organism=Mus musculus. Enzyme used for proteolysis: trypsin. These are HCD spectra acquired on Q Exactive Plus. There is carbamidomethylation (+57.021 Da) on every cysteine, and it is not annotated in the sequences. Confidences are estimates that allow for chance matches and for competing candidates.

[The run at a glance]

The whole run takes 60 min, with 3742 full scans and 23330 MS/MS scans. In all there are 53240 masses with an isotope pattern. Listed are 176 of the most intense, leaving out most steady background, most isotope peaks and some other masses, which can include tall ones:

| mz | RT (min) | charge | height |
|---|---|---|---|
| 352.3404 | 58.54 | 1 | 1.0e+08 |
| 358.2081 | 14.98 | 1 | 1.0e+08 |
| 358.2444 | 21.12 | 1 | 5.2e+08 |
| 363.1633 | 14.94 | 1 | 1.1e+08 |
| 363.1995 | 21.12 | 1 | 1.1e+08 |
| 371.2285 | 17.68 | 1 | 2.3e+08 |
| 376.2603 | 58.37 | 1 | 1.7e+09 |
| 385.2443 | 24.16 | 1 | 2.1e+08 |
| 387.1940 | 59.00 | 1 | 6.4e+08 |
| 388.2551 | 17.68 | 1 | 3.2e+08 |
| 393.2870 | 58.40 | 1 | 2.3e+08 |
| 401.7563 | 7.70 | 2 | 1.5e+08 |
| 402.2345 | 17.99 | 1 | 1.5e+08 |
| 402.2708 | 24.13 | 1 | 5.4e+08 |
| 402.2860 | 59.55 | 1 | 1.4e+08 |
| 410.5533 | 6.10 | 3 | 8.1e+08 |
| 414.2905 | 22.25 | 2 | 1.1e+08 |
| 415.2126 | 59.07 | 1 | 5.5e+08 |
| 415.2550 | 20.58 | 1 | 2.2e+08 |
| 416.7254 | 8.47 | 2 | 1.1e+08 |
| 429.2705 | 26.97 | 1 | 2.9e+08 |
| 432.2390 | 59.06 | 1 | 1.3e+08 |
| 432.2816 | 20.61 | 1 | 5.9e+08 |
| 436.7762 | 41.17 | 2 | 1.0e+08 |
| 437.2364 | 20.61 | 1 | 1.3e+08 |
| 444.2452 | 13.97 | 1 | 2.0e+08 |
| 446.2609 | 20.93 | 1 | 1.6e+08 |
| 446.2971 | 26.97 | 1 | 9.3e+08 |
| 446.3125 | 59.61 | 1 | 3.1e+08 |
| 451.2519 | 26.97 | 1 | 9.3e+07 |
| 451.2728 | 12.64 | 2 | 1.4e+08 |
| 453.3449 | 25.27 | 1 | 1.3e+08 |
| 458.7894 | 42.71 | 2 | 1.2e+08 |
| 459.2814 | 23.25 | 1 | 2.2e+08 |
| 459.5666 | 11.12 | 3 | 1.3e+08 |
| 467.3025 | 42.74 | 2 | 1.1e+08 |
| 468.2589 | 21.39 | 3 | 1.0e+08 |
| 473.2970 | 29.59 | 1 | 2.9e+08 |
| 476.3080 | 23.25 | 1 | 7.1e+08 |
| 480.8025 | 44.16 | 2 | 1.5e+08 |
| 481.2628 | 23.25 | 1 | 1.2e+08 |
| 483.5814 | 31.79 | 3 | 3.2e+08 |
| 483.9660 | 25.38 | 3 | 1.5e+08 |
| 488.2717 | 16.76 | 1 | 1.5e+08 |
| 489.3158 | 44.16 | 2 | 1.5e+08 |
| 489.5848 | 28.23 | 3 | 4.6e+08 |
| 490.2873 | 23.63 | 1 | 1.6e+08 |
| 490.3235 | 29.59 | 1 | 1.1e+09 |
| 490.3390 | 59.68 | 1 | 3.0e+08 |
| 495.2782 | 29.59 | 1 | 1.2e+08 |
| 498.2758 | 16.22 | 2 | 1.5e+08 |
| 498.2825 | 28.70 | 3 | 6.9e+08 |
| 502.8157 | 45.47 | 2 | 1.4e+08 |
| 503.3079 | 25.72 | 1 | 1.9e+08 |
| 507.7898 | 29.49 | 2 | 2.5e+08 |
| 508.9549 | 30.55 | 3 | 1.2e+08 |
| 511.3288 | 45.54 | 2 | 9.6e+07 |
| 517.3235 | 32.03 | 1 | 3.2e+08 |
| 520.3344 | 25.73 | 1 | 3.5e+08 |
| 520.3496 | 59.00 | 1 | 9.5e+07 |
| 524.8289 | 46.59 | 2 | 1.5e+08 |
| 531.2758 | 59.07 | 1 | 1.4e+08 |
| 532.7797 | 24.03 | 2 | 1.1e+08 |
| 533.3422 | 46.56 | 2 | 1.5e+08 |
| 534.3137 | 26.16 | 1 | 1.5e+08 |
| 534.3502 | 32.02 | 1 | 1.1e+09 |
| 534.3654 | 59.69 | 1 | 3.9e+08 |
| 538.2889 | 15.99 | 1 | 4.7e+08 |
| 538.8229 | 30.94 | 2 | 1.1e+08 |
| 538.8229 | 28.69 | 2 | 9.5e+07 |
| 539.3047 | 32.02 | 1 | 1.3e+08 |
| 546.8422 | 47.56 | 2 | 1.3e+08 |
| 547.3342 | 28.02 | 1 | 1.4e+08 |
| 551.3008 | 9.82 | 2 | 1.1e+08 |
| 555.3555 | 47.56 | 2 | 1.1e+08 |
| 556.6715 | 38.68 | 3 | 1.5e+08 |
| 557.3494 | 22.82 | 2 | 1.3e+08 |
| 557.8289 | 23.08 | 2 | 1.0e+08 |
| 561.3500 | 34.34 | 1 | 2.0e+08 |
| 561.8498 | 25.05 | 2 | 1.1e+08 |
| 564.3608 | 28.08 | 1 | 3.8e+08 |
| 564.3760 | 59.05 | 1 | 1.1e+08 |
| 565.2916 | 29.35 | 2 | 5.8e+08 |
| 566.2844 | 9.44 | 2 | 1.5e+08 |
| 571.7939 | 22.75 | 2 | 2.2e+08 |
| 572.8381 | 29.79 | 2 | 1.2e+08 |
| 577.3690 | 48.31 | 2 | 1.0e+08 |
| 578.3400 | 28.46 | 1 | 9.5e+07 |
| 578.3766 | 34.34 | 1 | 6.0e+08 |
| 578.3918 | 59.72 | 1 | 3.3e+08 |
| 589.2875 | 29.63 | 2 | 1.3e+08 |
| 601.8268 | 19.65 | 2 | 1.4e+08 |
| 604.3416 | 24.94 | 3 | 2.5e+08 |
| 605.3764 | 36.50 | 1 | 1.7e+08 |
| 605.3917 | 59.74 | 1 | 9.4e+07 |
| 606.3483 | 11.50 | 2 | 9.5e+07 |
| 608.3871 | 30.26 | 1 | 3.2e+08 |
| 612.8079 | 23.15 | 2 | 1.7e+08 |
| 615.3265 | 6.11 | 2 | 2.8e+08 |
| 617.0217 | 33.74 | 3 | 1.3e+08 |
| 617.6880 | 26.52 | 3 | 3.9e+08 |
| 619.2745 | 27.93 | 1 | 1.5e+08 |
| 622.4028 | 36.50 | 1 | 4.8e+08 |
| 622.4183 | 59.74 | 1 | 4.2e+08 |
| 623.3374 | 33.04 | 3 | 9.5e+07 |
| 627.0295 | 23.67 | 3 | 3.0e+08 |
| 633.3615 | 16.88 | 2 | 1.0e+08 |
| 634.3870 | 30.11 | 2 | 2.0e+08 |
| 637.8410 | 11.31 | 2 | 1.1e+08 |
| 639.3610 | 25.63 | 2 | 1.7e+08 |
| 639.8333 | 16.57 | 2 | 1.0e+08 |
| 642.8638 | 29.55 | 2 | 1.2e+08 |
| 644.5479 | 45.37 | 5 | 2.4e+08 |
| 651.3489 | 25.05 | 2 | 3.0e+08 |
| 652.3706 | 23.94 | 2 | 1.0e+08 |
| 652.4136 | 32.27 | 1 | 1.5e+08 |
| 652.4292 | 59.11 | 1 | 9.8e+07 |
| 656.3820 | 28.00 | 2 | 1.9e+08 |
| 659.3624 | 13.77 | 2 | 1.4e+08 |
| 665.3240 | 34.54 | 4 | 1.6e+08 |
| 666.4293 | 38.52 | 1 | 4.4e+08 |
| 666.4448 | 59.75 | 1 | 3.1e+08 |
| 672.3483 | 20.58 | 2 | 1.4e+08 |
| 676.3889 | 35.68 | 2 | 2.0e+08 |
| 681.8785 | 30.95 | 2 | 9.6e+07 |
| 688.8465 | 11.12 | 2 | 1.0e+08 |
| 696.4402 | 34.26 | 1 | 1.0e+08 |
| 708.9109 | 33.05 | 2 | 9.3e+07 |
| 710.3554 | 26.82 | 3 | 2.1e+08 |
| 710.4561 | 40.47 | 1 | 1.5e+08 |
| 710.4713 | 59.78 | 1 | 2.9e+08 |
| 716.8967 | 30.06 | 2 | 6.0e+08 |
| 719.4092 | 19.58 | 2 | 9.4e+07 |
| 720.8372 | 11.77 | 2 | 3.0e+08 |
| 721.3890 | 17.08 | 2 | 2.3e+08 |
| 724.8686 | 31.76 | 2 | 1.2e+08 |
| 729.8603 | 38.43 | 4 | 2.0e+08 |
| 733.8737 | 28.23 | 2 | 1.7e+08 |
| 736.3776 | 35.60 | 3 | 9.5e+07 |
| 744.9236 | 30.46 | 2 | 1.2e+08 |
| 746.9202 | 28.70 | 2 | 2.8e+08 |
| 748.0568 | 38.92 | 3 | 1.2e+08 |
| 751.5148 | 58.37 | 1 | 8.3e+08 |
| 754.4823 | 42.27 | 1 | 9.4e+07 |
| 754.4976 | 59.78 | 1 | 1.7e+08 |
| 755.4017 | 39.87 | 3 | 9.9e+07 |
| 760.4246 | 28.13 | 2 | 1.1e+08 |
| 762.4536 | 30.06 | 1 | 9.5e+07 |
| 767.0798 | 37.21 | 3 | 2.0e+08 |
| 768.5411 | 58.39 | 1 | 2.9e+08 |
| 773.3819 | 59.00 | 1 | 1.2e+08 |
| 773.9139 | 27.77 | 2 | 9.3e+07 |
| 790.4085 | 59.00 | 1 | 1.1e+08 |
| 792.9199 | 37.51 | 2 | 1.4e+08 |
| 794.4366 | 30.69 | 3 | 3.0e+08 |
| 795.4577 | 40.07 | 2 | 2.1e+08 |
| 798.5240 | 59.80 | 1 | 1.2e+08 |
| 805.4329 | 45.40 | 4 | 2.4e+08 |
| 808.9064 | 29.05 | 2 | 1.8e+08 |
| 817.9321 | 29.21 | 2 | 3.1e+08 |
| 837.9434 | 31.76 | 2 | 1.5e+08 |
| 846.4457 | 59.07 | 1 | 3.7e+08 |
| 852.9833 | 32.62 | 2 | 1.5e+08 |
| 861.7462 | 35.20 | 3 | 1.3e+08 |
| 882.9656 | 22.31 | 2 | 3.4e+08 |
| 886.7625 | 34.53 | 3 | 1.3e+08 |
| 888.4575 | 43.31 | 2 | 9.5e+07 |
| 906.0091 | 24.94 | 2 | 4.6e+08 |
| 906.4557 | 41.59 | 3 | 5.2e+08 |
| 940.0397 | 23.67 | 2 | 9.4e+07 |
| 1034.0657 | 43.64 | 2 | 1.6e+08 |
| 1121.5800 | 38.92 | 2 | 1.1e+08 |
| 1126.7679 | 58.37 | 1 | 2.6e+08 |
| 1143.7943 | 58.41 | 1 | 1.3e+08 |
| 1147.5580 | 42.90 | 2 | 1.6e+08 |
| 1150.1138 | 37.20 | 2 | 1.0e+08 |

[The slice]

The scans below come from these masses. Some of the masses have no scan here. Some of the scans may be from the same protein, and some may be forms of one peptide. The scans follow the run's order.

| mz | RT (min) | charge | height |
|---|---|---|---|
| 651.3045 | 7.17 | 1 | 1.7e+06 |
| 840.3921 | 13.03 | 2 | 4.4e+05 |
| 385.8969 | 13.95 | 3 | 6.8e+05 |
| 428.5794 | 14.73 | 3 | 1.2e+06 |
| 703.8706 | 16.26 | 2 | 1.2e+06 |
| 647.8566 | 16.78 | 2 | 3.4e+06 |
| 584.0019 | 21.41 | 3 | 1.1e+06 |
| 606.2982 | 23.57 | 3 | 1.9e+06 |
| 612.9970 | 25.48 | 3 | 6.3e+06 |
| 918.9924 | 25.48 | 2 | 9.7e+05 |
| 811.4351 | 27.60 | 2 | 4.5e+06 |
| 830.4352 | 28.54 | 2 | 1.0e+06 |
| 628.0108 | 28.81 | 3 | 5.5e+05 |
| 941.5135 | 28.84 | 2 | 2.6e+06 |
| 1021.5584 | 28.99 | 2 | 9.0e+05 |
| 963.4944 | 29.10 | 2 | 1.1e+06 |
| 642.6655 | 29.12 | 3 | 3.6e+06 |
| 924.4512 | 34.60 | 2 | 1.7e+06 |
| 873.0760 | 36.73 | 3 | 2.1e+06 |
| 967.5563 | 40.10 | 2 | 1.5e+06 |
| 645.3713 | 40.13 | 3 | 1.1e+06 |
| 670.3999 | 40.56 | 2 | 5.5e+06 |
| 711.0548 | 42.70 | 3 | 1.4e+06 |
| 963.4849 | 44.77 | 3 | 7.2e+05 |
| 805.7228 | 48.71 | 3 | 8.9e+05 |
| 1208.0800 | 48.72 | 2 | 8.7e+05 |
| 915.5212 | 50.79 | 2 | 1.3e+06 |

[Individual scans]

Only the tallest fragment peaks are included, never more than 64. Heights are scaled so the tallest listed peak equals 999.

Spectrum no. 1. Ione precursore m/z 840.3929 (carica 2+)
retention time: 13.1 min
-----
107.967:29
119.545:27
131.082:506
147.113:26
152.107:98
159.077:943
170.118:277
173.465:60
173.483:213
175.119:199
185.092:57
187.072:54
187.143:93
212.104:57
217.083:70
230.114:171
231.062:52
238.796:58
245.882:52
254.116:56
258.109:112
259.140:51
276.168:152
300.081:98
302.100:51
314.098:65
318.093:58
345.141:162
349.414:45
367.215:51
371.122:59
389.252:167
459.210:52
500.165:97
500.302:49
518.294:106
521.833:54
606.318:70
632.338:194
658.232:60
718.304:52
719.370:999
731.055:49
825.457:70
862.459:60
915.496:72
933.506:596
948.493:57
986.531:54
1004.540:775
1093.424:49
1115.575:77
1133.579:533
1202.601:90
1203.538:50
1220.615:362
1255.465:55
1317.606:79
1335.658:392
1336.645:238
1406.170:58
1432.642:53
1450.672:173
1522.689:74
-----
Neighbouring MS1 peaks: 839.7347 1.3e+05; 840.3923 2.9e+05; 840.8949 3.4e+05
Ion assignments:
* 175.12 = y1
* 276.17 = y2
* 389.25 = y3
* 518.29 = y4
* 632.34 = y5
* 719.37 = y6
* 933.51 = y7
* 1004.54 = y8
* 1133.58 = y9
* 1220.62 = y10
* 1450.67 = y12
* 159.08 = b2
* 230.11 = b3
* 345.14 = b4
* 259.14 = y2-NH3
* 915.50 = y7-H2O
* 986.53 = y8-H2O
* 1115.58 = y9-H2O
* 1202.60 = y10-H2O
* 212.10 = b3-H2O
* 658.23 = b7-H2O
* 131.08 = a2
* 187.07 = int. AD
* 217.08 = int. SE
* 231.06 = int. DD
* 258.11 = int. AAD
* 300.08 = int. DDS-H2O
* 302.10 = int. ADD
* 318.09 = int. DDS
Sequence: SAADDSEAK[+86.0368]SNELTR (good)

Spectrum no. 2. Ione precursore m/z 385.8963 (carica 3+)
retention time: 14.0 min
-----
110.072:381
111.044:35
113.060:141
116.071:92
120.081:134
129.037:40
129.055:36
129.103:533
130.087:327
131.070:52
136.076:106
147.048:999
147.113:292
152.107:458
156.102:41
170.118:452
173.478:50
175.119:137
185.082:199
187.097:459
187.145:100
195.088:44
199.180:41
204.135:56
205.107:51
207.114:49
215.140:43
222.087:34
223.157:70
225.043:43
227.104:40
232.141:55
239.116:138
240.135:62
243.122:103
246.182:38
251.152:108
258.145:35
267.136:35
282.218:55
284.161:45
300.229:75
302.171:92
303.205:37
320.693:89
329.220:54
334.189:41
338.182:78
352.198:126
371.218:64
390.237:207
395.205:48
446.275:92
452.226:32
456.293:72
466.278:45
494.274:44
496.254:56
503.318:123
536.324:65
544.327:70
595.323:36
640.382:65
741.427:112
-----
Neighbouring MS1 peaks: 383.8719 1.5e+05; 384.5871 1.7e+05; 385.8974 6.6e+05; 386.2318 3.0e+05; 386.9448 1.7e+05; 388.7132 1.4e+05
Ion assignments:
* 147.11 = y1
* 246.18 = y2
* 303.21 = y3
* 152.11 = y3^2
* 390.24 = y4
* 503.32 = y5
* 640.38 = y6
* 320.69 = y6^2
* 741.43 = y7
* 371.22 = y7^2
* 302.17 = b2
* 129.10 = y1-H2O
* 130.09 = y1-NH3
* 284.16 = b2-H2O
* 240.14 = int. LSG-H2O
* 258.15 = int. LSG
* 334.19 = int. ITH-H2O
* 338.18 = int. HLS
* 352.20 = int. ITH
* 395.21 = int. HLSG
* 110.07 = imm H
Sequence: SK[+86.0368]ITHLSGVK (good)

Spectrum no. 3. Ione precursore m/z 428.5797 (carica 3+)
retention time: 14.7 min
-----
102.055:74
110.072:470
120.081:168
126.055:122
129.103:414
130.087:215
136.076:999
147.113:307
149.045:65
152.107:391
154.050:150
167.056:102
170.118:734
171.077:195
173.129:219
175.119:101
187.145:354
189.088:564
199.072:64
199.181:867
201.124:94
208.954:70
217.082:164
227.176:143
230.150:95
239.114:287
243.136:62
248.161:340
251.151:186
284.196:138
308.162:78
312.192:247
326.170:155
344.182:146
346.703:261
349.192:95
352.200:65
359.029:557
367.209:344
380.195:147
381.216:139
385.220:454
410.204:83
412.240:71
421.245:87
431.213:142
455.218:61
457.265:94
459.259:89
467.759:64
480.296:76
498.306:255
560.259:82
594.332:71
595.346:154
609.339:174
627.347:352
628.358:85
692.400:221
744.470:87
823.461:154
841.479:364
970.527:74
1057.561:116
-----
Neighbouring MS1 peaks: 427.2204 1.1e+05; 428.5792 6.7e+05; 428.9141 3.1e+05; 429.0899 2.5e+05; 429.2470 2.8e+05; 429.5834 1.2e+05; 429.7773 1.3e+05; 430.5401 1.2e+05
Ion assignments:
* 147.11 = y1
* 248.16 = y2
* 385.22 = y3
* 498.31 = y4
* 627.35 = y5
* 841.48 = y6
* 421.25 = y6^2
* 970.53 = y7
* 1057.56 = y8
* 227.18 = b2
* 129.10 = y1-H2O
* 130.09 = y1-NH3
* 230.15 = y2-H2O
* 367.21 = y3-H2O
* 480.30 = y4-H2O
* 609.34 = y5-H2O
* 823.46 = y6-H2O
* 412.24 = y6-H2O^2
* 199.18 = a2
* 352.20 = int. IHT
* 380.20 = int. EIH
* 431.21 = int. SEK[+86.0368]
* 457.27 = int. K[+86.0368]EI
* 560.26 = int. SEK[+86.0368]E
* 102.06 = imm E
* 110.07 = imm H
Sequence: LLSEK[+86.0368]EIHTK (good)

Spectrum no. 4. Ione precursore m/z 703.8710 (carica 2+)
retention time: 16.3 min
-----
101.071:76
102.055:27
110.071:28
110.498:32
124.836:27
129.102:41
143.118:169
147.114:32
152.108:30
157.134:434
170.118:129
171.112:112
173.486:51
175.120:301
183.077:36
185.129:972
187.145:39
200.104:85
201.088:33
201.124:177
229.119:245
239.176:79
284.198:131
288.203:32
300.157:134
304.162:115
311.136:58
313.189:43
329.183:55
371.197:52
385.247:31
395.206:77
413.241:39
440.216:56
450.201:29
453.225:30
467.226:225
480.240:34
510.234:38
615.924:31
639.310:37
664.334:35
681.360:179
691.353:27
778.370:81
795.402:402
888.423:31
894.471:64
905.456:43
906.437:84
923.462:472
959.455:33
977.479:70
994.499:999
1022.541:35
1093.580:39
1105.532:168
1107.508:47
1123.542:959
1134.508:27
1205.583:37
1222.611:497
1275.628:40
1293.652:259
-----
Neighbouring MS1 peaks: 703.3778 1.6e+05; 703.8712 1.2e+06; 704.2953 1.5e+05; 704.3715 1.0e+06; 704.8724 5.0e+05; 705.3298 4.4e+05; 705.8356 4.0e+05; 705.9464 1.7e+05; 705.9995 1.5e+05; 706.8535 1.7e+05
Ion assignments:
* 175.12 = y1
* 304.16 = y2
* 467.23 = y3
* 681.36 = y4
* 795.40 = y5
* 923.46 = y6
* 994.50 = y7
* 1123.54 = y8
* 1222.61 = y9
* 1293.65 = y10
* 185.13 = b2
* 284.20 = b3
* 413.24 = b4
* 450.20 = y3-NH3
* 664.33 = y4-NH3
* 778.37 = y5-NH3
* 905.46 = y6-H2O
* 906.44 = y6-NH3
* 453.23 = y6-H2O^2
* 977.48 = y7-NH3
* 1105.53 = y8-H2O
* 1205.58 = y9-NH3
* 1275.63 = y10-H2O
* 157.13 = a2
* 385.25 = a4
* 143.12 = int. AV-CO
* 171.11 = int. AV
* 183.08 = int. EA-H2O
* 200.10 = int. AQ
* 201.09 = int. EA
* 201.12 = int. VE-CO
* 229.12 = int. VE
* 300.16 = int. AVE
* 329.18 = int. NK[+86.0368]
* 371.20 = int. AVEA
* 101.07 = imm Q
* 102.06 = imm E
Sequence: IAVEAQNK[+86.0368]YER (good)

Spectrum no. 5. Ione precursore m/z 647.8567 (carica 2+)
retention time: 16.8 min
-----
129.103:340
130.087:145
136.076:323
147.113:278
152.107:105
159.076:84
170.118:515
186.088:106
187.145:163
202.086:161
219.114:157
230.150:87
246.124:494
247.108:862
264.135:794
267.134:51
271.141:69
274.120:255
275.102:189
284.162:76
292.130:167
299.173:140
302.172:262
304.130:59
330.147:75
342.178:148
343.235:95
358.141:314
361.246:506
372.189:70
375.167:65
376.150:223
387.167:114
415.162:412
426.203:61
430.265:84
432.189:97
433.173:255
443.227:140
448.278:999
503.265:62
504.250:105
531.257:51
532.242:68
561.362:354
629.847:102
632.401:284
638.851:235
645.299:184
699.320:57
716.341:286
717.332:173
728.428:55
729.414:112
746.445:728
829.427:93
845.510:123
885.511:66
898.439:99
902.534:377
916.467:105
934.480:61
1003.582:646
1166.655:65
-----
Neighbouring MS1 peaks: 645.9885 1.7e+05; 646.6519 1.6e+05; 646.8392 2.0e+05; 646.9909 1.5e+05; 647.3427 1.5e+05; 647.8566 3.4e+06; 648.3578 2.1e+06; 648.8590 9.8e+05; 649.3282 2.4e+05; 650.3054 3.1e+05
Ion assignments:
* 147.11 = y1
* 361.25 = y2
* 448.28 = y3
* 561.36 = y4
* 632.40 = y5
* 746.45 = y6
* 845.51 = y7
* 902.53 = y8
* 1003.58 = y9
* 1166.66 = y10
* 292.13 = b2
* 129.10 = y1-H2O
* 130.09 = y1-NH3
* 343.24 = y2-H2O
* 430.27 = y3-H2O
* 728.43 = y6-H2O
* 729.41 = y6-NH3
* 885.51 = y8-NH3
* 274.12 = b2-H2O
* 275.10 = b2-NH3
* 375.17 = b3-H2O
* 376.15 = b3-NH3
* 432.19 = b4-H2O
* 433.17 = b4-NH3
* 531.26 = b5-H2O
* 532.24 = b5-NH3
* 645.30 = b6-H2O
* 716.34 = b7-H2O
* 829.43 = b8-H2O
* 264.14 = a2
* 638.85 = precursor-H2O^2
* 159.08 = int. TG
* 186.09 = int. NA
* 271.14 = int. GVN
* 284.16 = int. SK[+86.0368]-H2O
* 299.17 = int. NAI
* 302.17 = int. SK[+86.0368]
* 342.18 = int. GVNA
* 372.19 = int. TGVN
* 136.08 = imm Y
Sequence: QYTGVNAISK[+86.0368]K (good)

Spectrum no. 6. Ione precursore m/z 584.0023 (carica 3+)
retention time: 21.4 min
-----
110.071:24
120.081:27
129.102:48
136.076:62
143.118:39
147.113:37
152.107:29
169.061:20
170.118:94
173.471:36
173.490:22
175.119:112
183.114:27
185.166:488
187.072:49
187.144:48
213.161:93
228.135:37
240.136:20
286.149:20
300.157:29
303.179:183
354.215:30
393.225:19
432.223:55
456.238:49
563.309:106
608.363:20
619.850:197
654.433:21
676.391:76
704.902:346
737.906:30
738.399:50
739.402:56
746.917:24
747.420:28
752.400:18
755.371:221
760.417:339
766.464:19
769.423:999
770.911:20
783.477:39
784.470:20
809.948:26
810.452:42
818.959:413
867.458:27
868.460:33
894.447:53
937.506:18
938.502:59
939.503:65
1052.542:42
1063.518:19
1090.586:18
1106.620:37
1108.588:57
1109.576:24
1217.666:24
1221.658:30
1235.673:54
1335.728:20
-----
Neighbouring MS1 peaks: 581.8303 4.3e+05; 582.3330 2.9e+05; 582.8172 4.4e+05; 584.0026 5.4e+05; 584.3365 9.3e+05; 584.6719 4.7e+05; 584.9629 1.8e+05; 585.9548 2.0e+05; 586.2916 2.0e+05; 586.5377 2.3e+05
Ion assignments:
* 175.12 = y1
* 303.18 = y2
* 432.22 = y3
* 755.37 = y6
* 456.24 = y7^2
* 563.31 = y8^2
* 619.85 = y9^2
* 676.39 = y10^2
* 704.90 = y11^2
* 769.42 = y12^2
* 818.96 = y13^2
* 213.16 = b2
* 286.15 = y2-NH3
* 894.45 = y7-NH3
* 1108.59 = y8-NH3
* 1221.66 = y9-NH3
* 760.42 = y12-H2O^2
* 809.95 = y13-H2O^2
* 810.45 = y13-NH3^2
* 185.17 = a2
* 169.06 = int. EG-H2O
* 187.07 = int. EG
* 300.16 = int. EGI
Sequence: IVEGILK[+86.0368]RPPEEQR (good)

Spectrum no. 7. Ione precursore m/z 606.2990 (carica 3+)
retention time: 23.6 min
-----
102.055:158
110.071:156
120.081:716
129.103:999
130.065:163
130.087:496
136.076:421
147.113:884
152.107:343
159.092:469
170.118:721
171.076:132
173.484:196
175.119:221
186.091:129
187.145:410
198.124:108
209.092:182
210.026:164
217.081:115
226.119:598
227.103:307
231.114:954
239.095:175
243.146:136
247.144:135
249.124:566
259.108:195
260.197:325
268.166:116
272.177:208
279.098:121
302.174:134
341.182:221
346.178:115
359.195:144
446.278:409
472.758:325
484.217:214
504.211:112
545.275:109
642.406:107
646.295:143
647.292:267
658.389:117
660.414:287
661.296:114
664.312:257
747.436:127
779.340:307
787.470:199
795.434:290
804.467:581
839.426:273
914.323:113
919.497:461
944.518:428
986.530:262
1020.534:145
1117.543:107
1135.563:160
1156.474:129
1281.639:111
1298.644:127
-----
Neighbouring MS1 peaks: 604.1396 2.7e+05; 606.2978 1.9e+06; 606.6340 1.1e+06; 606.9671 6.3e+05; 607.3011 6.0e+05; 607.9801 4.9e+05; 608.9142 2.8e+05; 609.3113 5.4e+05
Ion assignments:
* 147.11 = y1
* 260.20 = y2
* 446.28 = y3
* 660.41 = y4
* 747.44 = y5
* 804.47 = y6
* 919.50 = y7
* 1020.53 = y8
* 1135.56 = y9
* 1298.64 = y10
* 779.34 = b12^2
* 129.10 = y1-H2O
* 130.09 = y1-NH3
* 1117.54 = y9-H2O
* 259.11 = b2-H2O
* 664.31 = b5-H2O
* 102.06 = a1
* 249.12 = a2
* 217.08 = int. DT
* 243.15 = int. NK
* 279.10 = int. YD
* 302.17 = int. SK[+86.0368]
* 341.18 = int. GSK[+86.0368]-H2O
* 359.20 = int. GSK[+86.0368]
* 545.28 = int. GSK[+86.0368]W
* 120.08 = imm F
* 136.08 = imm Y
* 159.09 = imm W
Sequence: EFNKYDTDGSK[+86.0368]WIK (good)

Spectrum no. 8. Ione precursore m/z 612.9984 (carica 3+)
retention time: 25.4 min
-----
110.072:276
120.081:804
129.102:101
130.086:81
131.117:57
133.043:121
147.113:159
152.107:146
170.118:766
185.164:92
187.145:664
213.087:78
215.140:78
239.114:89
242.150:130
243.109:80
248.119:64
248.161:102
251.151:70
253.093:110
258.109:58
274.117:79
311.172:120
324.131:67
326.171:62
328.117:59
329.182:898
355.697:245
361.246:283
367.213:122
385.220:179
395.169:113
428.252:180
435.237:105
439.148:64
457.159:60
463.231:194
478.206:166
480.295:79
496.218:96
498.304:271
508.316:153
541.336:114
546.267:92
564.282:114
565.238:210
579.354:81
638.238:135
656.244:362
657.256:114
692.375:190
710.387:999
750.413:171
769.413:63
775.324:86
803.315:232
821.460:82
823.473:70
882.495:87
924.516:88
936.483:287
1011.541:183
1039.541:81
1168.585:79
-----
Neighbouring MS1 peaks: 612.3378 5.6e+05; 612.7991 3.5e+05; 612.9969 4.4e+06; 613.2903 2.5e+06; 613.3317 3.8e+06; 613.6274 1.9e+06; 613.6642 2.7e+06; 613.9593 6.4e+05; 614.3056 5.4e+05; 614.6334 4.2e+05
Ion assignments:
* 147.11 = y1
* 248.16 = y2
* 385.22 = y3
* 498.30 = y4
* 710.39 = y6
* 355.70 = y6^2
* 823.47 = y7
* 924.52 = y8
* 1039.54 = y9
* 1168.59 = y10
* 329.18 = b3
* 428.25 = b4
* 541.34 = b5
* 129.10 = y1-H2O
* 130.09 = y1-NH3
* 367.21 = y3-H2O
* 480.30 = y4-H2O
* 692.38 = y6-H2O
* 311.17 = b3-H2O
* 326.17 = int. LPD
* 463.23 = int. PDLH
* 564.28 = int. PDLHT
* 110.07 = imm H
Sequence: GGK[+86.0368]VLQEDTLPDLHTK (good)

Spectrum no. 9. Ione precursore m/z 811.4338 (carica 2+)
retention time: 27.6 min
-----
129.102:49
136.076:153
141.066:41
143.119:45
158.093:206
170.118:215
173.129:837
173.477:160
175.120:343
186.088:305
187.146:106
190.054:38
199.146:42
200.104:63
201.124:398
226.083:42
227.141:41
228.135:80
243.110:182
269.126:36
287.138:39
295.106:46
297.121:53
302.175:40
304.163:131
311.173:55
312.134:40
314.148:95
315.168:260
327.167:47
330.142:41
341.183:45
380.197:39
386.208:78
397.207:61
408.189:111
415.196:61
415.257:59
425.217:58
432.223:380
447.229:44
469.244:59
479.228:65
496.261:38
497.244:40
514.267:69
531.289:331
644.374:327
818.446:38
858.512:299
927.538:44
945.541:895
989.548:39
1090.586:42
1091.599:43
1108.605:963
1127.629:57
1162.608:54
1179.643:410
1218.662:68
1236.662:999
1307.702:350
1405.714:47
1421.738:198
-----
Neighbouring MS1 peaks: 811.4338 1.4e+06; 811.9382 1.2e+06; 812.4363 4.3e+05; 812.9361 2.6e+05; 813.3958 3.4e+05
Ion assignments:
* 175.12 = y1
* 304.16 = y2
* 432.22 = y3
* 531.29 = y4
* 644.37 = y5
* 858.51 = y6
* 945.54 = y7
* 1108.61 = y8
* 1179.64 = y9
* 1236.66 = y10
* 1307.70 = y11
* 1421.74 = y12
* 201.12 = b2
* 315.17 = b3
* 386.21 = b4
* 514.27 = b6
* 158.09 = y1-NH3
* 287.14 = y2-NH3
* 415.20 = y3-NH3
* 927.54 = y7-H2O
* 1090.59 = y8-H2O
* 1162.61 = y9-NH3
* 1218.66 = y10-H2O
* 425.22 = b5-H2O
* 173.13 = a2
* 186.09 = int. NA
* 200.10 = int. AGA
* 228.14 = int. LN
* 243.11 = int. NAG
* 302.18 = int. SK[+86.0368]
* 314.15 = int. NAGA
* 415.26 = int. SK[+86.0368]L
* 136.08 = imm Y
Sequence: SLNAGAYSK[+86.0368]LVQER (good)

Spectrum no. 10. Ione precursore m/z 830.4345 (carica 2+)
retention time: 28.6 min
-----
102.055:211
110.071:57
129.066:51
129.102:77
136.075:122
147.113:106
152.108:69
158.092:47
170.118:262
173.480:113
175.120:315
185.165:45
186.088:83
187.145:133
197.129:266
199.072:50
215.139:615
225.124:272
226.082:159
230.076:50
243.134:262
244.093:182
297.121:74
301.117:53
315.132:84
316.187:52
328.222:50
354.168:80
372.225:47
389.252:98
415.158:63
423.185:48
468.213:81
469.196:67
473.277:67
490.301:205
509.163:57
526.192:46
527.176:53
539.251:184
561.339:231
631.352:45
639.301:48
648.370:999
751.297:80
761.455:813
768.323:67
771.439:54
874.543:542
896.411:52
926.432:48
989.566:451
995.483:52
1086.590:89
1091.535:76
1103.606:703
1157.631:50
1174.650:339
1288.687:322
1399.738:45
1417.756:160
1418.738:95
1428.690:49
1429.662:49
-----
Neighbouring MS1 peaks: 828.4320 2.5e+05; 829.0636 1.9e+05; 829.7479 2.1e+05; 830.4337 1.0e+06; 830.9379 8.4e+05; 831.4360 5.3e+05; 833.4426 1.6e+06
Ion assignments:
* 175.12 = y1
* 389.25 = y2
* 490.30 = y3
* 561.34 = y4
* 648.37 = y5
* 761.46 = y6
* 874.54 = y7
* 989.57 = y8
* 1103.61 = y9
* 1174.65 = y10
* 1288.69 = y11
* 243.13 = b2
* 158.09 = y1-NH3
* 372.23 = y2-NH3
* 473.28 = y3-NH3
* 1086.59 = y9-NH3
* 1157.63 = y10-NH3
* 1399.74 = y12-H2O
* 225.12 = b2-H2O
* 354.17 = b3-H2O
* 468.21 = b4-H2O
* 469.20 = b4-NH3
* 539.25 = b5-H2O
* 768.32 = b7-H2O
* 995.48 = b9-NH3
* 102.06 = a1
* 215.14 = a2
* 186.09 = int. NA
* 226.08 = int. EN-H2O
* 230.08 = int. ND
* 244.09 = int. EN
* 297.12 = int. ENA-H2O
* 301.12 = int. AND
* 315.13 = int. ENA
* 316.19 = int. TK[+86.0368]
* 415.16 = int. NAND
Sequence: ELENANDLLSATK[+86.0368]R (good)

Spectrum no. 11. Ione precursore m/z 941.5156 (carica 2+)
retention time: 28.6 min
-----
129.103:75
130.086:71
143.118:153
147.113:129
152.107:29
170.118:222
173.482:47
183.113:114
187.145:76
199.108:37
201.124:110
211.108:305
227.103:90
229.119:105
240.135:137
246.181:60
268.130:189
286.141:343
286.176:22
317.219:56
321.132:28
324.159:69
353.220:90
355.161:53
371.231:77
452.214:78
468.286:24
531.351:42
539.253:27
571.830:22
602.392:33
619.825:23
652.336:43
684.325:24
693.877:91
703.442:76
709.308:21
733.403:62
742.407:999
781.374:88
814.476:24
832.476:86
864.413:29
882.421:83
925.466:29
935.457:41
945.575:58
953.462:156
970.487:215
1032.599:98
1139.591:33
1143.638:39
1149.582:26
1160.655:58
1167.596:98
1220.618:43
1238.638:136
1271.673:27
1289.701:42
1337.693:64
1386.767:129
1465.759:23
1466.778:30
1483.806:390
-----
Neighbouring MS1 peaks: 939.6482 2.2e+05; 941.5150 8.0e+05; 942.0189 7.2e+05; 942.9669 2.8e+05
Ion assignments:
* 147.11 = y1
* 246.18 = y2
* 317.22 = y3
* 531.35 = y4
* 602.39 = y5
* 703.44 = y6
* 832.48 = y7
* 945.58 = y8
* 1032.60 = y9
* 1160.66 = y10
* 1289.70 = y11
* 1386.77 = y12
* 693.88 = y12^2
* 1483.81 = y13
* 742.41 = y13^2
* 229.12 = b2
* 286.14 = b3
* 129.10 = y1-H2O
* 130.09 = y1-NH3
* 814.48 = y7-H2O
* 1143.64 = y10-NH3
* 571.83 = y10-H2O^2
* 1271.67 = y11-H2O
* 1466.78 = y13-NH3
* 733.40 = y13-H2O^2
* 211.11 = b2-H2O
* 268.13 = b3-H2O
* 201.12 = a2
* 199.11 = int. PE-CO
* 227.10 = int. PE
* 286.18 = int. AK[+86.0368]
* 324.16 = int. PPE
* 355.16 = int. PEQ
* 452.21 = int. PPEQ
* 652.34 = int. PPEQSL
* 684.33 = int. PEQSLE
Sequence: EVGIPPEQSLETAK[+86.0368]AVK (good)

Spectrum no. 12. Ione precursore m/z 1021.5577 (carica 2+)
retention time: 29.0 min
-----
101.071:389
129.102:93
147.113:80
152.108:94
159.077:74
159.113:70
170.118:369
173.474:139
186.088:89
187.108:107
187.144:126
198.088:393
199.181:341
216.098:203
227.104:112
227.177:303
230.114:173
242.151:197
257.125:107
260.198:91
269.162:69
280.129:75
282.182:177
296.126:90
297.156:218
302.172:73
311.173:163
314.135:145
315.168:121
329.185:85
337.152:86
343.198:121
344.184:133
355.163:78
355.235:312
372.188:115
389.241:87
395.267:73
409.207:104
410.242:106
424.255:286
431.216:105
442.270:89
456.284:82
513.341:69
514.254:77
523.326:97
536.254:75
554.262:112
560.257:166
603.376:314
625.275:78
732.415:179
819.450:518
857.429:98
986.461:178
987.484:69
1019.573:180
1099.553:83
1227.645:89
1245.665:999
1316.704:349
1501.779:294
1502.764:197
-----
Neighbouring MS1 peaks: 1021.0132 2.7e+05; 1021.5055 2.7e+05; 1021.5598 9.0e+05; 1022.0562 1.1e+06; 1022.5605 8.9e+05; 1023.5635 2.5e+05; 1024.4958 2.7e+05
Ion assignments:
* 147.11 = y1
* 260.20 = y2
* 389.24 = y3
* 603.38 = y4
* 732.42 = y5
* 819.45 = y6
* 1019.57 = y8
* 1245.67 = y10
* 1316.70 = y11
* 1501.78 = y13
* 227.18 = b2
* 355.24 = b3
* 442.27 = b4
* 129.10 = y1-H2O
* 1227.65 = y10-H2O
* 424.26 = b4-H2O
* 523.33 = b5-H2O
* 199.18 = a2
* 159.11 = int. SV-CO
* 186.09 = int. GQ
* 187.11 = int. SV
* 198.09 = int. QS-H2O
* 216.10 = int. QS
* 227.10 = int. PE
* 242.15 = int. LQ
* 257.13 = int. GQA
* 296.13 = int. PES-H2O
* 297.16 = int. QAP
* 311.17 = int. LQS-H2O
* 314.14 = int. PES
* 315.17 = int. QSV
* 329.19 = int. LQS
* 344.18 = int. EK[+86.0368]
* 372.19 = int. QSVG
* 431.22 = int. SEK[+86.0368]
* 514.25 = int. PESIS
* 560.26 = int. SEK[+86.0368]E
* 101.07 = imm Q
Sequence: LLQSVGQAPESISEK[+86.0368]ELK (good)

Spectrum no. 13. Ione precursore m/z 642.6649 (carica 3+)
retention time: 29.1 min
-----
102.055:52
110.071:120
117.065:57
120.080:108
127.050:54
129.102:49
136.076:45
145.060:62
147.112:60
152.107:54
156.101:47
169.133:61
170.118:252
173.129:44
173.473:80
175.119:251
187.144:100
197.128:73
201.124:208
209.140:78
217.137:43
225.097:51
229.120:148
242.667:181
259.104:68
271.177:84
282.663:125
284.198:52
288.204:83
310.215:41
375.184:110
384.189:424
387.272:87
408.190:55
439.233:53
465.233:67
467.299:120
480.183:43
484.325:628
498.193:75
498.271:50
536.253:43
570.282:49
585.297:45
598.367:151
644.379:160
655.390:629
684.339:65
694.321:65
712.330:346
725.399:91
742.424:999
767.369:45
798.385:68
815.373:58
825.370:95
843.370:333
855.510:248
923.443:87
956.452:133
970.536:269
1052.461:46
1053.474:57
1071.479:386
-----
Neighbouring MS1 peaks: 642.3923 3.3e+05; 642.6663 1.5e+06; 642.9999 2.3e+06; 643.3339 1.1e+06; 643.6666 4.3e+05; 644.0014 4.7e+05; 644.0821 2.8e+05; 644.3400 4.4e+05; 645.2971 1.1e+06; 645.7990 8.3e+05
Ion assignments:
* 175.12 = y1
* 288.20 = y2
* 387.27 = y3
* 484.33 = y4
* 242.67 = y4^2
* 598.37 = y5
* 655.39 = y6
* 742.42 = y7
* 855.51 = y8
* 970.54 = y9
* 145.06 = b2
* 498.19 = b5
* 712.33 = b6
* 843.37 = b7
* 956.45 = b8
* 1071.48 = b9
* 271.18 = y2-NH3
* 467.30 = y4-NH3
* 725.40 = y7-NH3
* 127.05 = b2-H2O
* 480.18 = b5-H2O
* 694.32 = b6-H2O
* 1053.47 = b9-H2O
* 117.07 = a2
* 815.37 = a7
* 169.13 = int. PV-CO
* 173.13 = int. LS-CO
* 197.13 = int. PV
* 201.12 = int. LS
* 225.10 = int. SH
* 229.12 = int. ID
* 259.10 = int. SGN
* 310.22 = int. PVL
* 439.23 = int. SHK[+86.0368]
* 102.06 = imm E
* 110.07 = imm H
Sequence: GSESHK[+86.0368]MIDLSGNPVLR (good)

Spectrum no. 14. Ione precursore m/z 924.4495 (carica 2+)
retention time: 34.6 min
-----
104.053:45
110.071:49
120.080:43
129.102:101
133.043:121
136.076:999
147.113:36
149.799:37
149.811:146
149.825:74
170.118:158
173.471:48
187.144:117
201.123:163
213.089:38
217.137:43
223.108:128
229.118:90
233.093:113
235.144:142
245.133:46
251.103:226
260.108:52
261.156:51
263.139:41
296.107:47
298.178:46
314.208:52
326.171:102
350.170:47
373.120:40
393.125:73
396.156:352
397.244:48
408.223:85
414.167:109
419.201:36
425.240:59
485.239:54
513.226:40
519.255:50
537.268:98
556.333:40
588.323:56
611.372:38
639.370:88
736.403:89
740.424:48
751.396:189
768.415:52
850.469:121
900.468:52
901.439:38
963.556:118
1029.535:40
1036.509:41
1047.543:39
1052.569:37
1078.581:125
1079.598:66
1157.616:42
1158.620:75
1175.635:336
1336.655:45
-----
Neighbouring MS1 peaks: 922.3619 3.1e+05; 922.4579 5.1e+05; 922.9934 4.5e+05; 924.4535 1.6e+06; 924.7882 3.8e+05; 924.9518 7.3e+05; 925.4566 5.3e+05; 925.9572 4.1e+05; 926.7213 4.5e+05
Ion assignments:
* 147.11 = y1
* 261.16 = y2
* 408.22 = y3
* 537.27 = y4
* 751.40 = y5
* 850.47 = y6
* 963.56 = y7
* 1078.58 = y8
* 1175.64 = y9
* 588.32 = y9^2
* 251.10 = b2
* 414.17 = b3
* 129.10 = y1-H2O
* 519.26 = y4-H2O
* 1157.62 = y9-H2O
* 233.09 = b2-H2O
* 396.16 = b3-H2O
* 223.11 = a2
* 201.12 = int. DL-CO
* 213.09 = int. PD
* 229.12 = int. DL
* 235.14 = int. YV-CO
* 260.11 = int. VC
* 263.14 = int. YV
* 314.21 = int. VK[+86.0368]
* 326.17 = int. PDL
* 350.17 = int. SYV
* 373.12 = int. CPD
* 425.24 = int. PDLV
* 556.33 = int. LVK[+86.0368]E
* 639.37 = int. PDLVK[+86.0368]
* 768.42 = int. PDLVK[+86.0368]E
* 120.08 = imm F
* 133.04 = imm C(cam)
* 136.08 = imm Y
Sequence: YSYVCPDLVK[+86.0368]EFNK (good)

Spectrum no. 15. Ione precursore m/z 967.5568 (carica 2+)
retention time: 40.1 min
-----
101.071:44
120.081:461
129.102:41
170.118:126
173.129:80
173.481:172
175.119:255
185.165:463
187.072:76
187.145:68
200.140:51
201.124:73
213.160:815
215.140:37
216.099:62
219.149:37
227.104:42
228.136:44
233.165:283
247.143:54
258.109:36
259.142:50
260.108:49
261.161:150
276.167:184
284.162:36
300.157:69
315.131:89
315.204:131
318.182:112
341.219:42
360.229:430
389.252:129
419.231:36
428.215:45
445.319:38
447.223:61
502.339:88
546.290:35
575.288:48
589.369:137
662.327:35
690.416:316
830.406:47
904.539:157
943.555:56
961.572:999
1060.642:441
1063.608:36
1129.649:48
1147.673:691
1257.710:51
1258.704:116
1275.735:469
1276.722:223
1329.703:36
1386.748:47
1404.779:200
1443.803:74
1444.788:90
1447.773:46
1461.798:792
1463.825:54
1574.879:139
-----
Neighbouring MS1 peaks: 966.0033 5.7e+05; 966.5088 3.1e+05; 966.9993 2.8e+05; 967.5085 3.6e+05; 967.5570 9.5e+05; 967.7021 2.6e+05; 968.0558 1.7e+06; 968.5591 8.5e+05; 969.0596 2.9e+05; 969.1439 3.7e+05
Ion assignments:
* 175.12 = y1
* 276.17 = y2
* 389.25 = y3
* 502.34 = y4
* 589.37 = y5
* 690.42 = y6
* 961.57 = y8
* 1060.64 = y9
* 1147.67 = y10
* 1275.74 = y11
* 1404.78 = y12
* 1461.80 = y13
* 1574.88 = y14
* 213.16 = b2
* 360.23 = b3
* 259.14 = y2-NH3
* 943.56 = y8-H2O
* 1129.65 = y10-H2O
* 1257.71 = y11-H2O
* 1258.70 = y11-NH3
* 185.17 = a2
* 173.13 = int. SL-CO
* 187.07 = int. GE
* 187.15 = int. IT-CO
* 201.12 = int. SL
* 215.14 = int. IT
* 216.10 = int. QS
* 219.15 = int. VF-CO
* 233.17 = int. FL-CO
* 247.14 = int. VF
* 258.11 = int. EQ
* 261.16 = int. FL
* 300.16 = int. LGE
* 315.13 = int. GEQ
* 318.18 = int. FLG
* 428.22 = int. LGEQ
* 447.22 = int. FLGE
* 101.07 = imm Q
* 120.08 = imm F
Sequence: LVFLGEQSVGK[+86.0368]TSLITR (good)

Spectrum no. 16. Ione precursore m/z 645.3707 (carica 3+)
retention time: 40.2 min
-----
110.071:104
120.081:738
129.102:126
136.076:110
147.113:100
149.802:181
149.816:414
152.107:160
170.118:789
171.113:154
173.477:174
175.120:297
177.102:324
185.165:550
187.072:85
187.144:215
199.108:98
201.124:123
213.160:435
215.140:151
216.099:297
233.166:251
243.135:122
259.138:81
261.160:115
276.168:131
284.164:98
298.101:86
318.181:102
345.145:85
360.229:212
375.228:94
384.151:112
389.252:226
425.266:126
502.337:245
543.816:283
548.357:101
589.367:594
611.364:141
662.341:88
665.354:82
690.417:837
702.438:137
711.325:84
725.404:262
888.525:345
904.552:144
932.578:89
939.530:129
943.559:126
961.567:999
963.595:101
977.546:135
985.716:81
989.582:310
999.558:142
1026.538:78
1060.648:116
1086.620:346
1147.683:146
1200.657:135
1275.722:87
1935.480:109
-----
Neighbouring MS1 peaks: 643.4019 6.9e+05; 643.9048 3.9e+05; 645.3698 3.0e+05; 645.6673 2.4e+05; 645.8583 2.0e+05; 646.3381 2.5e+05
The same neutral mass as scan 15, in a different charge state and at about the same time. Recurring here: that scan's y3, y4, y5, y6, y8, y9, y10 and y11.
Ion assignments:
* 175.12 = y1
* 276.17 = y2
* 389.25 = y3
* 502.34 = y4
* 589.37 = y5
* 690.42 = y6
* 904.55 = y7
* 961.57 = y8
* 1060.65 = y9
* 1147.68 = y10
* 1275.72 = y11
* 213.16 = b2
* 360.23 = b3
* 259.14 = y2-NH3
* 943.56 = y8-H2O
* 185.17 = a2
* 171.11 = int. LG
* 187.07 = int. GE
* 187.14 = int. IT-CO
* 201.12 = int. SL
* 215.14 = int. IT
* 216.10 = int. QS
* 233.17 = int. FL-CO
* 261.16 = int. FL
* 318.18 = int. FLG
* 120.08 = imm F
Sequence: LVFLGEQSVGK[+86.0368]TSLITR (good)

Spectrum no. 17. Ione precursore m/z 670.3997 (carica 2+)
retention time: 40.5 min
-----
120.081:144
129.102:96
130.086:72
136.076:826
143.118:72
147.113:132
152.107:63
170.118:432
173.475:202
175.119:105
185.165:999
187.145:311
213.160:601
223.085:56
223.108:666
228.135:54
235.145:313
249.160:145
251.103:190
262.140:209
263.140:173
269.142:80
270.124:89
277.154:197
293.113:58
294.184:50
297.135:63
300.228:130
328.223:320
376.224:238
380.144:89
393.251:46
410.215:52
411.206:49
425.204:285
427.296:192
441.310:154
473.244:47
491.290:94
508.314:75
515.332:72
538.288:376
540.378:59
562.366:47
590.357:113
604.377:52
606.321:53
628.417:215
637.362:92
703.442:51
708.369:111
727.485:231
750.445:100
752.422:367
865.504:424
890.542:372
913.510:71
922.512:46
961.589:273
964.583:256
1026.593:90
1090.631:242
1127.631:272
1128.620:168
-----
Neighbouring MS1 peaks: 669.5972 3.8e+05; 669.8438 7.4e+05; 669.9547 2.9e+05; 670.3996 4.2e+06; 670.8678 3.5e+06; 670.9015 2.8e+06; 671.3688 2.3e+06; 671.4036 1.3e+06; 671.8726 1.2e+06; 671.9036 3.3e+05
Ion assignments:
* 147.11 = y1
* 262.14 = y2
* 425.20 = y3
* 538.29 = y4
* 752.42 = y5
* 865.50 = y6
* 1127.63 = y8
* 213.16 = b2
* 376.22 = b3
* 129.10 = y1-H2O
* 130.09 = y1-NH3
* 185.17 = a2
* 235.15 = int. YV-CO
* 249.16 = int. LY-CO
* 263.14 = int. YV
* 277.15 = int. LY
* 300.23 = int. LK[+86.0368]-CO
* 328.22 = int. LK[+86.0368]
* 441.31 = int. LK[+86.0368]L
* 491.29 = int. K[+86.0368]LY
* 540.38 = int. VLK[+86.0368]L
* 590.36 = int. YVLK[+86.0368]
* 136.08 = imm Y
Sequence: VLYVLK[+86.0368]LYDK (good)

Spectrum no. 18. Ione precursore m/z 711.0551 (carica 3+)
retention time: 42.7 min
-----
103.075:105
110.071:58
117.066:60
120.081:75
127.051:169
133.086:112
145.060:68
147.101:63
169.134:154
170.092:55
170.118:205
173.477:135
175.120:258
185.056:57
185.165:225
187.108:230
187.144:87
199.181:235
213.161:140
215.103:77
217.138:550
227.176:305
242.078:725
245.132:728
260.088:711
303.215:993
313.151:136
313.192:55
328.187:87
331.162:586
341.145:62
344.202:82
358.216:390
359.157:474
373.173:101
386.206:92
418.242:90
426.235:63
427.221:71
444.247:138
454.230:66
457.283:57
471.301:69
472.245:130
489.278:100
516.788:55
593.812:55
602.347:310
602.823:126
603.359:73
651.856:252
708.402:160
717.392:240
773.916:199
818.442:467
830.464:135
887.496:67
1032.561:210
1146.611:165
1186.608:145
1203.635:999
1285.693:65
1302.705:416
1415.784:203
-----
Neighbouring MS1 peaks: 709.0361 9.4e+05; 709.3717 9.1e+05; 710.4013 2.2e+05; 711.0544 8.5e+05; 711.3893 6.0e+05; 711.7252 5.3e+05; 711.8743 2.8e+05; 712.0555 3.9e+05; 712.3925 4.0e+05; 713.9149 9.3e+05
Ion assignments:
* 175.12 = y1
* 303.22 = y2
* 418.24 = y3
* 489.28 = y4
* 717.39 = y6
* 818.44 = y7
* 1032.56 = y8
* 516.79 = y8^2
* 1146.61 = y9
* 1203.64 = y10
* 1302.71 = y11
* 651.86 = y11^2
* 1415.78 = y12
* 708.40 = y12^2
* 773.92 = y13^2
* 830.46 = y14^2
* 145.06 = b2
* 260.09 = b3
* 359.16 = b4
* 472.25 = b5
* 1186.61 = y10-NH3
* 593.81 = y10-NH3^2
* 1285.69 = y11-NH3
* 127.05 = b2-H2O
* 242.08 = b3-H2O
* 341.15 = b4-H2O
* 454.23 = b5-H2O
* 117.07 = a2
* 331.16 = a4
* 444.25 = a5
* 185.17 = int. VI-CO
* 187.11 = int. DV-CO
* 199.18 = int. II-CO
* 213.16 = int. VI
* 215.10 = int. DV
* 217.14 = int. IM-CO
* 227.18 = int. II
* 245.13 = int. IM
* 328.19 = int. DVI
* 344.20 = int. MLV
* 358.22 = int. IIM
* 386.21 = int. GNK[+86.0368]
* 457.28 = int. VIIM
* 471.30 = int. IIML
Sequence: GSDVIIMLVGNK[+86.0368]TDLADKR (good)

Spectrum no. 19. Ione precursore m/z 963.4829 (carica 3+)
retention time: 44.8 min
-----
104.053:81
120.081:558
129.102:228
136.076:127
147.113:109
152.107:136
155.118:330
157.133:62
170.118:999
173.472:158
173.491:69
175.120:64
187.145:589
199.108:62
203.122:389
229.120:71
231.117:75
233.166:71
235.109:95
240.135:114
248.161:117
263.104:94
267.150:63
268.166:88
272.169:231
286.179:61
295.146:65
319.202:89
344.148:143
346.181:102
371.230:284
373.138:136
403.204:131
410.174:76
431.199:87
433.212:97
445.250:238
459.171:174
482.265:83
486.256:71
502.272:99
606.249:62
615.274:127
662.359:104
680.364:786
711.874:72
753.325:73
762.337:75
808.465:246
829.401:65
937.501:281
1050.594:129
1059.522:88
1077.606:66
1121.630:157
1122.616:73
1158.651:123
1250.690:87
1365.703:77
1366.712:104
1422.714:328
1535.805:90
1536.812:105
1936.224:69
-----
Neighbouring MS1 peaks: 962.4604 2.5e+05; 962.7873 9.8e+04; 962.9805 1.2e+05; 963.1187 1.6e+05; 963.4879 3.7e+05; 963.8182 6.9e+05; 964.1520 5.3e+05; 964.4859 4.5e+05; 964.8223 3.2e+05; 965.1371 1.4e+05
Ion assignments:
* 147.11 = y1
* 248.16 = y2
* 319.20 = y3
* 482.27 = y4
* 680.36 = y6
* 808.47 = y7
* 937.50 = y8
* 1050.59 = y9
* 1121.63 = y10
* 1250.69 = y11
* 1365.70 = y12
* 1422.71 = y13
* 711.87 = y13^2
* 1535.81 = y14
* 231.12 = b2
* 445.25 = b3
* 502.27 = b4
* 1059.52 = b9
* 129.10 = y1-H2O
* 662.36 = y6-H2O
* 203.12 = a2
* 199.11 = int. PT
* 229.12 = int. DL
* 235.11 = int. YA
* 263.10 = int. DF
* 267.15 = int. FF-CO
* 295.15 = int. FF
* 344.15 = int. DDL
* 346.18 = int. MK[+86.0368]
* 371.23 = int. K[+86.0368]GV
* 373.14 = int. GDEA
* 403.20 = int. MK[+86.0368]G
* 410.17 = int. DFF
* 433.21 = int. FIGD
* 459.17 = int. DDLD
* 486.26 = int. K[+86.0368]GVD
* 104.05 = imm M
* 120.08 = imm F
* 136.08 = imm Y
* 1366.71 = y12 isotope
* 1536.81 = y14 isotope
Sequence: VMK[+86.0368]GVDDLDFFIGDEAIEKPTYATK (good)

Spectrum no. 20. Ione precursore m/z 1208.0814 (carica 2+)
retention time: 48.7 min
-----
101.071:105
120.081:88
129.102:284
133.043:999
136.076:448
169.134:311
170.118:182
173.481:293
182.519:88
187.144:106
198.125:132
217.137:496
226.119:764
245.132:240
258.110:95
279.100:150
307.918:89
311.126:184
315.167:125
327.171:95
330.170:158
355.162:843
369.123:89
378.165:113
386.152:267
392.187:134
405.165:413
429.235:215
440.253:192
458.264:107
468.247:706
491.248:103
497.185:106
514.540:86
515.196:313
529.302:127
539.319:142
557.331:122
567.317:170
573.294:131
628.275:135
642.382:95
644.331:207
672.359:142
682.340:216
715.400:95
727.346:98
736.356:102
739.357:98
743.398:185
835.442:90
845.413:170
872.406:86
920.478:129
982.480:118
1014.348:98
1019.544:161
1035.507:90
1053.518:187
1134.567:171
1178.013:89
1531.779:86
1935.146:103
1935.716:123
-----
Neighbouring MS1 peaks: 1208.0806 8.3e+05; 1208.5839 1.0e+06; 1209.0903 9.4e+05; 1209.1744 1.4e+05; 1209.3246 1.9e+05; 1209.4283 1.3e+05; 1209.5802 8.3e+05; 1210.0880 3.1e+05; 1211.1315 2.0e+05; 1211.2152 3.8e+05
Ion assignments:
* 311.13 = y2
* 739.36 = y5
* 982.48 = y7
* 1053.52 = y8
* 245.13 = b2
* 405.17 = b3
* 872.41 = b7
* 1134.57 = b18^2
* 392.19 = y3-H2O
* 1035.51 = y8-H2O
* 217.14 = a2
* 315.17 = int. ADK
* 355.16 = int. PQE
* 386.15 = int. CPQ
* 429.24 = int. K[+86.0368]DV
* 458.26 = int. DKK[+86.0368]
* 468.25 = int. PQEI
* 515.20 = int. CPQE
* 529.30 = int. ADKK[+86.0368]
* 557.33 = int. KK[+86.0368]DV
* 567.32 = int. PQEIV
* 573.29 = int. DKK[+86.0368]D
* 101.07 = imm Q
* 133.04 = imm C(cam)
* 136.08 = imm Y
Sequence: LMCPQEIVDYIADKK[+86.0368]DVYE (speculative)

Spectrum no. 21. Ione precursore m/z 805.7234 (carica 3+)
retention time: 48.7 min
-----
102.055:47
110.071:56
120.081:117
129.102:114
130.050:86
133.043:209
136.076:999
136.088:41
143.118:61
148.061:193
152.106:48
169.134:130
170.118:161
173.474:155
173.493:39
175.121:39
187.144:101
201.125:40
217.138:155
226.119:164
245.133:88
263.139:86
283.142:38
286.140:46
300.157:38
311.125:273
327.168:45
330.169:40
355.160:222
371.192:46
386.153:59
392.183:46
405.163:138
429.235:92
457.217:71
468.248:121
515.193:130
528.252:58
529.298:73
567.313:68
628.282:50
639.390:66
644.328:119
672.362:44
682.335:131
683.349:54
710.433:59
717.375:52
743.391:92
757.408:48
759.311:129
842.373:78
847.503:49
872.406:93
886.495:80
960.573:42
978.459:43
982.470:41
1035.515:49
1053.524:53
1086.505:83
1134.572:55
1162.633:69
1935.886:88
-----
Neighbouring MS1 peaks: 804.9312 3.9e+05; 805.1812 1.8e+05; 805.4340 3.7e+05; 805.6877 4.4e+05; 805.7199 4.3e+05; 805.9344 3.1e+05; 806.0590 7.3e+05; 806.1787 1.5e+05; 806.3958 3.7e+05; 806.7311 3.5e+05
Ion assignments:
* 148.06 = y1
* 311.13 = y2
* 982.47 = y7
* 1053.52 = y8
* 245.13 = b2
* 405.16 = b3
* 759.31 = b6
* 872.41 = b7
* 1086.51 = b9
* 1134.57 = b18^2
* 130.05 = y1-H2O
* 392.18 = y3-H2O
* 1035.52 = y8-H2O
* 217.14 = a2
* 300.16 = int. IAD
* 355.16 = int. PQE
* 371.19 = int. QEI
* 386.15 = int. CPQ
* 429.24 = int. K[+86.0368]DV
* 468.25 = int. PQEI
* 515.19 = int. CPQE
* 529.30 = int. ADKK[+86.0368]
* 567.31 = int. PQEIV
* 102.06 = imm E
* 133.04 = imm C(cam)
* 136.08 = imm Y
Sequence: LMCPQEIVDYIADKK[+86.0368]DVYE (tentative) or LMCPQEIVDYIADK[+86.0368]KDVYE (speculative)

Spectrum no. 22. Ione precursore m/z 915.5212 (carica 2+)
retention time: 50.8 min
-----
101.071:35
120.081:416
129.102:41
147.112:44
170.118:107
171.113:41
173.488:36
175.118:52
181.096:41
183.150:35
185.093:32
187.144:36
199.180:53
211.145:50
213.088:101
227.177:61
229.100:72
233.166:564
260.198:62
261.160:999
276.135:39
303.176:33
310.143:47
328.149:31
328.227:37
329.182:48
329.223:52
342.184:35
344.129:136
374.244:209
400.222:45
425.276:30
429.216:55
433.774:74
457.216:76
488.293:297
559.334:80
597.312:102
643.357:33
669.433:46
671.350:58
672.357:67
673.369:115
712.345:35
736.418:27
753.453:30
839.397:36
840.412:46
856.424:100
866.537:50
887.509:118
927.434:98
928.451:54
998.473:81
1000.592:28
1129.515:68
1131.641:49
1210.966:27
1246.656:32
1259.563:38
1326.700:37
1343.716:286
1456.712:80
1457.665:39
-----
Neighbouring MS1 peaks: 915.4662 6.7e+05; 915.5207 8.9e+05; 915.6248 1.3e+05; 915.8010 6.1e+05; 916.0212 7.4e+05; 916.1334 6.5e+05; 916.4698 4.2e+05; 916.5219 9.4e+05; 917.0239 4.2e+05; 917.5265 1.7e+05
Ion assignments:
* 147.11 = y1
* 260.20 = y2
* 488.29 = y4
* 559.33 = y5
* 673.37 = y6
* 887.51 = y7
* 1000.59 = y8
* 1131.64 = y9
* 1246.66 = y10
* 1343.72 = y11
* 672.36 = y11^2
* 261.16 = b2
* 374.24 = b3
* 129.10 = y1-H2O
* 1326.70 = y11-NH3
* 233.17 = a2
* 183.15 = int. LP-CO
* 185.09 = int. PD-CO
* 199.18 = int. LI-CO
* 211.15 = int. LP
* 213.09 = int. PD
* 227.18 = int. LI
* 229.10 = int. PM
* 328.23 = int. LK[+86.0368]
* 329.18 = int. K[+86.0368]N
* 342.18 = int. PML
* 344.13 = int. PDM
* 400.22 = int. K[+86.0368]NA
* 457.22 = int. LPDM
* 671.35 = int. PDMLK[+86.0368]
* 120.08 = imm F
Sequence: FLILPDMLK[+86.0368]NAPMLK (good)

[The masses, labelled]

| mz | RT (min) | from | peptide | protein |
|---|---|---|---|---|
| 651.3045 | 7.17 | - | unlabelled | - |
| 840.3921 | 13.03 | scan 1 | SAADDSEAK[+86.0368]SNELTR | Tpr |
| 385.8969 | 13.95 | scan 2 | SK[+86.0368]ITHLSGVK | Tpr |
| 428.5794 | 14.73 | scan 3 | LLSEK[+86.0368]EIHTK | Tpr |
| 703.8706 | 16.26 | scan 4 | IAVEAQNK[+86.0368]YER | Tpr |
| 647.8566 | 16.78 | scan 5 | QYTGVNAISK[+86.0368]K | Actr3 |
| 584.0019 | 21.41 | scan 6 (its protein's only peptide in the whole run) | IVEGILK[+86.0368]RPPEEQR | Elob (rests on one peptide) |
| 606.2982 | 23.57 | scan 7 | EFNKYDTDGSK[+86.0368]WIK | Actr3 |
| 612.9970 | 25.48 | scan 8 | GGK[+86.0368]VLQEDTLPDLHTK | Bsg |
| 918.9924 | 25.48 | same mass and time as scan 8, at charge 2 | GGK[+86.0368]VLQEDTLPDLHTK | Bsg |
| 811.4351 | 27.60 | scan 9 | SLNAGAYSK[+86.0368]LVQER | Ppt1 |
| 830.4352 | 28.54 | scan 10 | ELENANDLLSATK[+86.0368]R | Tpr |
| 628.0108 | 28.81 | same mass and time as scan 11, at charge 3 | EVGIPPEQSLETAK[+86.0368]AVK | Actr3 |
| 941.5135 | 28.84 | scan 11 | EVGIPPEQSLETAK[+86.0368]AVK | Actr3 |
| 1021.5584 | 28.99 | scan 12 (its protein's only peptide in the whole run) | LLQSVGQAPESISEK[+86.0368]ELK | Nae1 (rests on one peptide) |
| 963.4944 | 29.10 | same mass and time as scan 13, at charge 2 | GSESHK[+86.0368]MIDLSGNPVLR | Cdipt |
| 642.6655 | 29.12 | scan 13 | GSESHK[+86.0368]MIDLSGNPVLR | Cdipt |
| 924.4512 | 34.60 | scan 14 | YSYVCPDLVK[+86.0368]EFNK | Actr3 |
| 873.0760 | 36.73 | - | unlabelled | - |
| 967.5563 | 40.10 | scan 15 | LVFLGEQSVGK[+86.0368]TSLITR | Rab6a (or a close relative) |
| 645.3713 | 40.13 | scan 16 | LVFLGEQSVGK[+86.0368]TSLITR | Rab6a (or a close relative) |
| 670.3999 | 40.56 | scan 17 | VLYVLK[+86.0368]LYDK | Ndufab1 |
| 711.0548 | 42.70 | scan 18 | GSDVIIMLVGNK[+86.0368]TDLADKR | Rab6a (or a close relative) |
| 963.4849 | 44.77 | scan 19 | VMK[+86.0368]GVDDLDFFIGDEAIEKPTYATK | Actr3 |
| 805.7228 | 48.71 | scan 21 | LMCPQEIVDYIADKK[+86.0368]DVYE (site uncertain) | Ndufab1 |
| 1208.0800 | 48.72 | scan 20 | LMCPQEIVDYIADKK[+86.0368]DVYE (only a guess) | Ndufab1, if the peptide is right |
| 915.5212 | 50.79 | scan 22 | FLILPDMLK[+86.0368]NAPMLK | Snrpd3 |

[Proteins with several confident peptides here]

- Scans 1, 2, 3, 4 and 10: 5 peptides of Nucleoprotein TPR (Tpr, F6ZDS4). These scans cover residues 365-379, 426-439, 1148-1158, 1431-1440 and 1632-1641 of its 2431 residues.
- Scans 5, 7, 11, 14 and 19: 5 peptides of Actin-related protein 3 (Actr3, Q99JY9). These scans cover residues 51-75, 212-228 and 231-265 of its 418 residues.
- Scans 15, 16 and 18: 2 peptides of Ras-related protein Rab-6A (Rab6a, P35279). These scans cover residues 16-32 and 116-134 of its 208 residues. Each could also come from a close relative.
- Scans 17 and 21: 2 peptides of Acyl carrier protein, mitochondrial (Ndufab1, Q9CR21). These scans cover residues 83-92 and 138-156 of its 156 residues. Scan 20 may belong here too.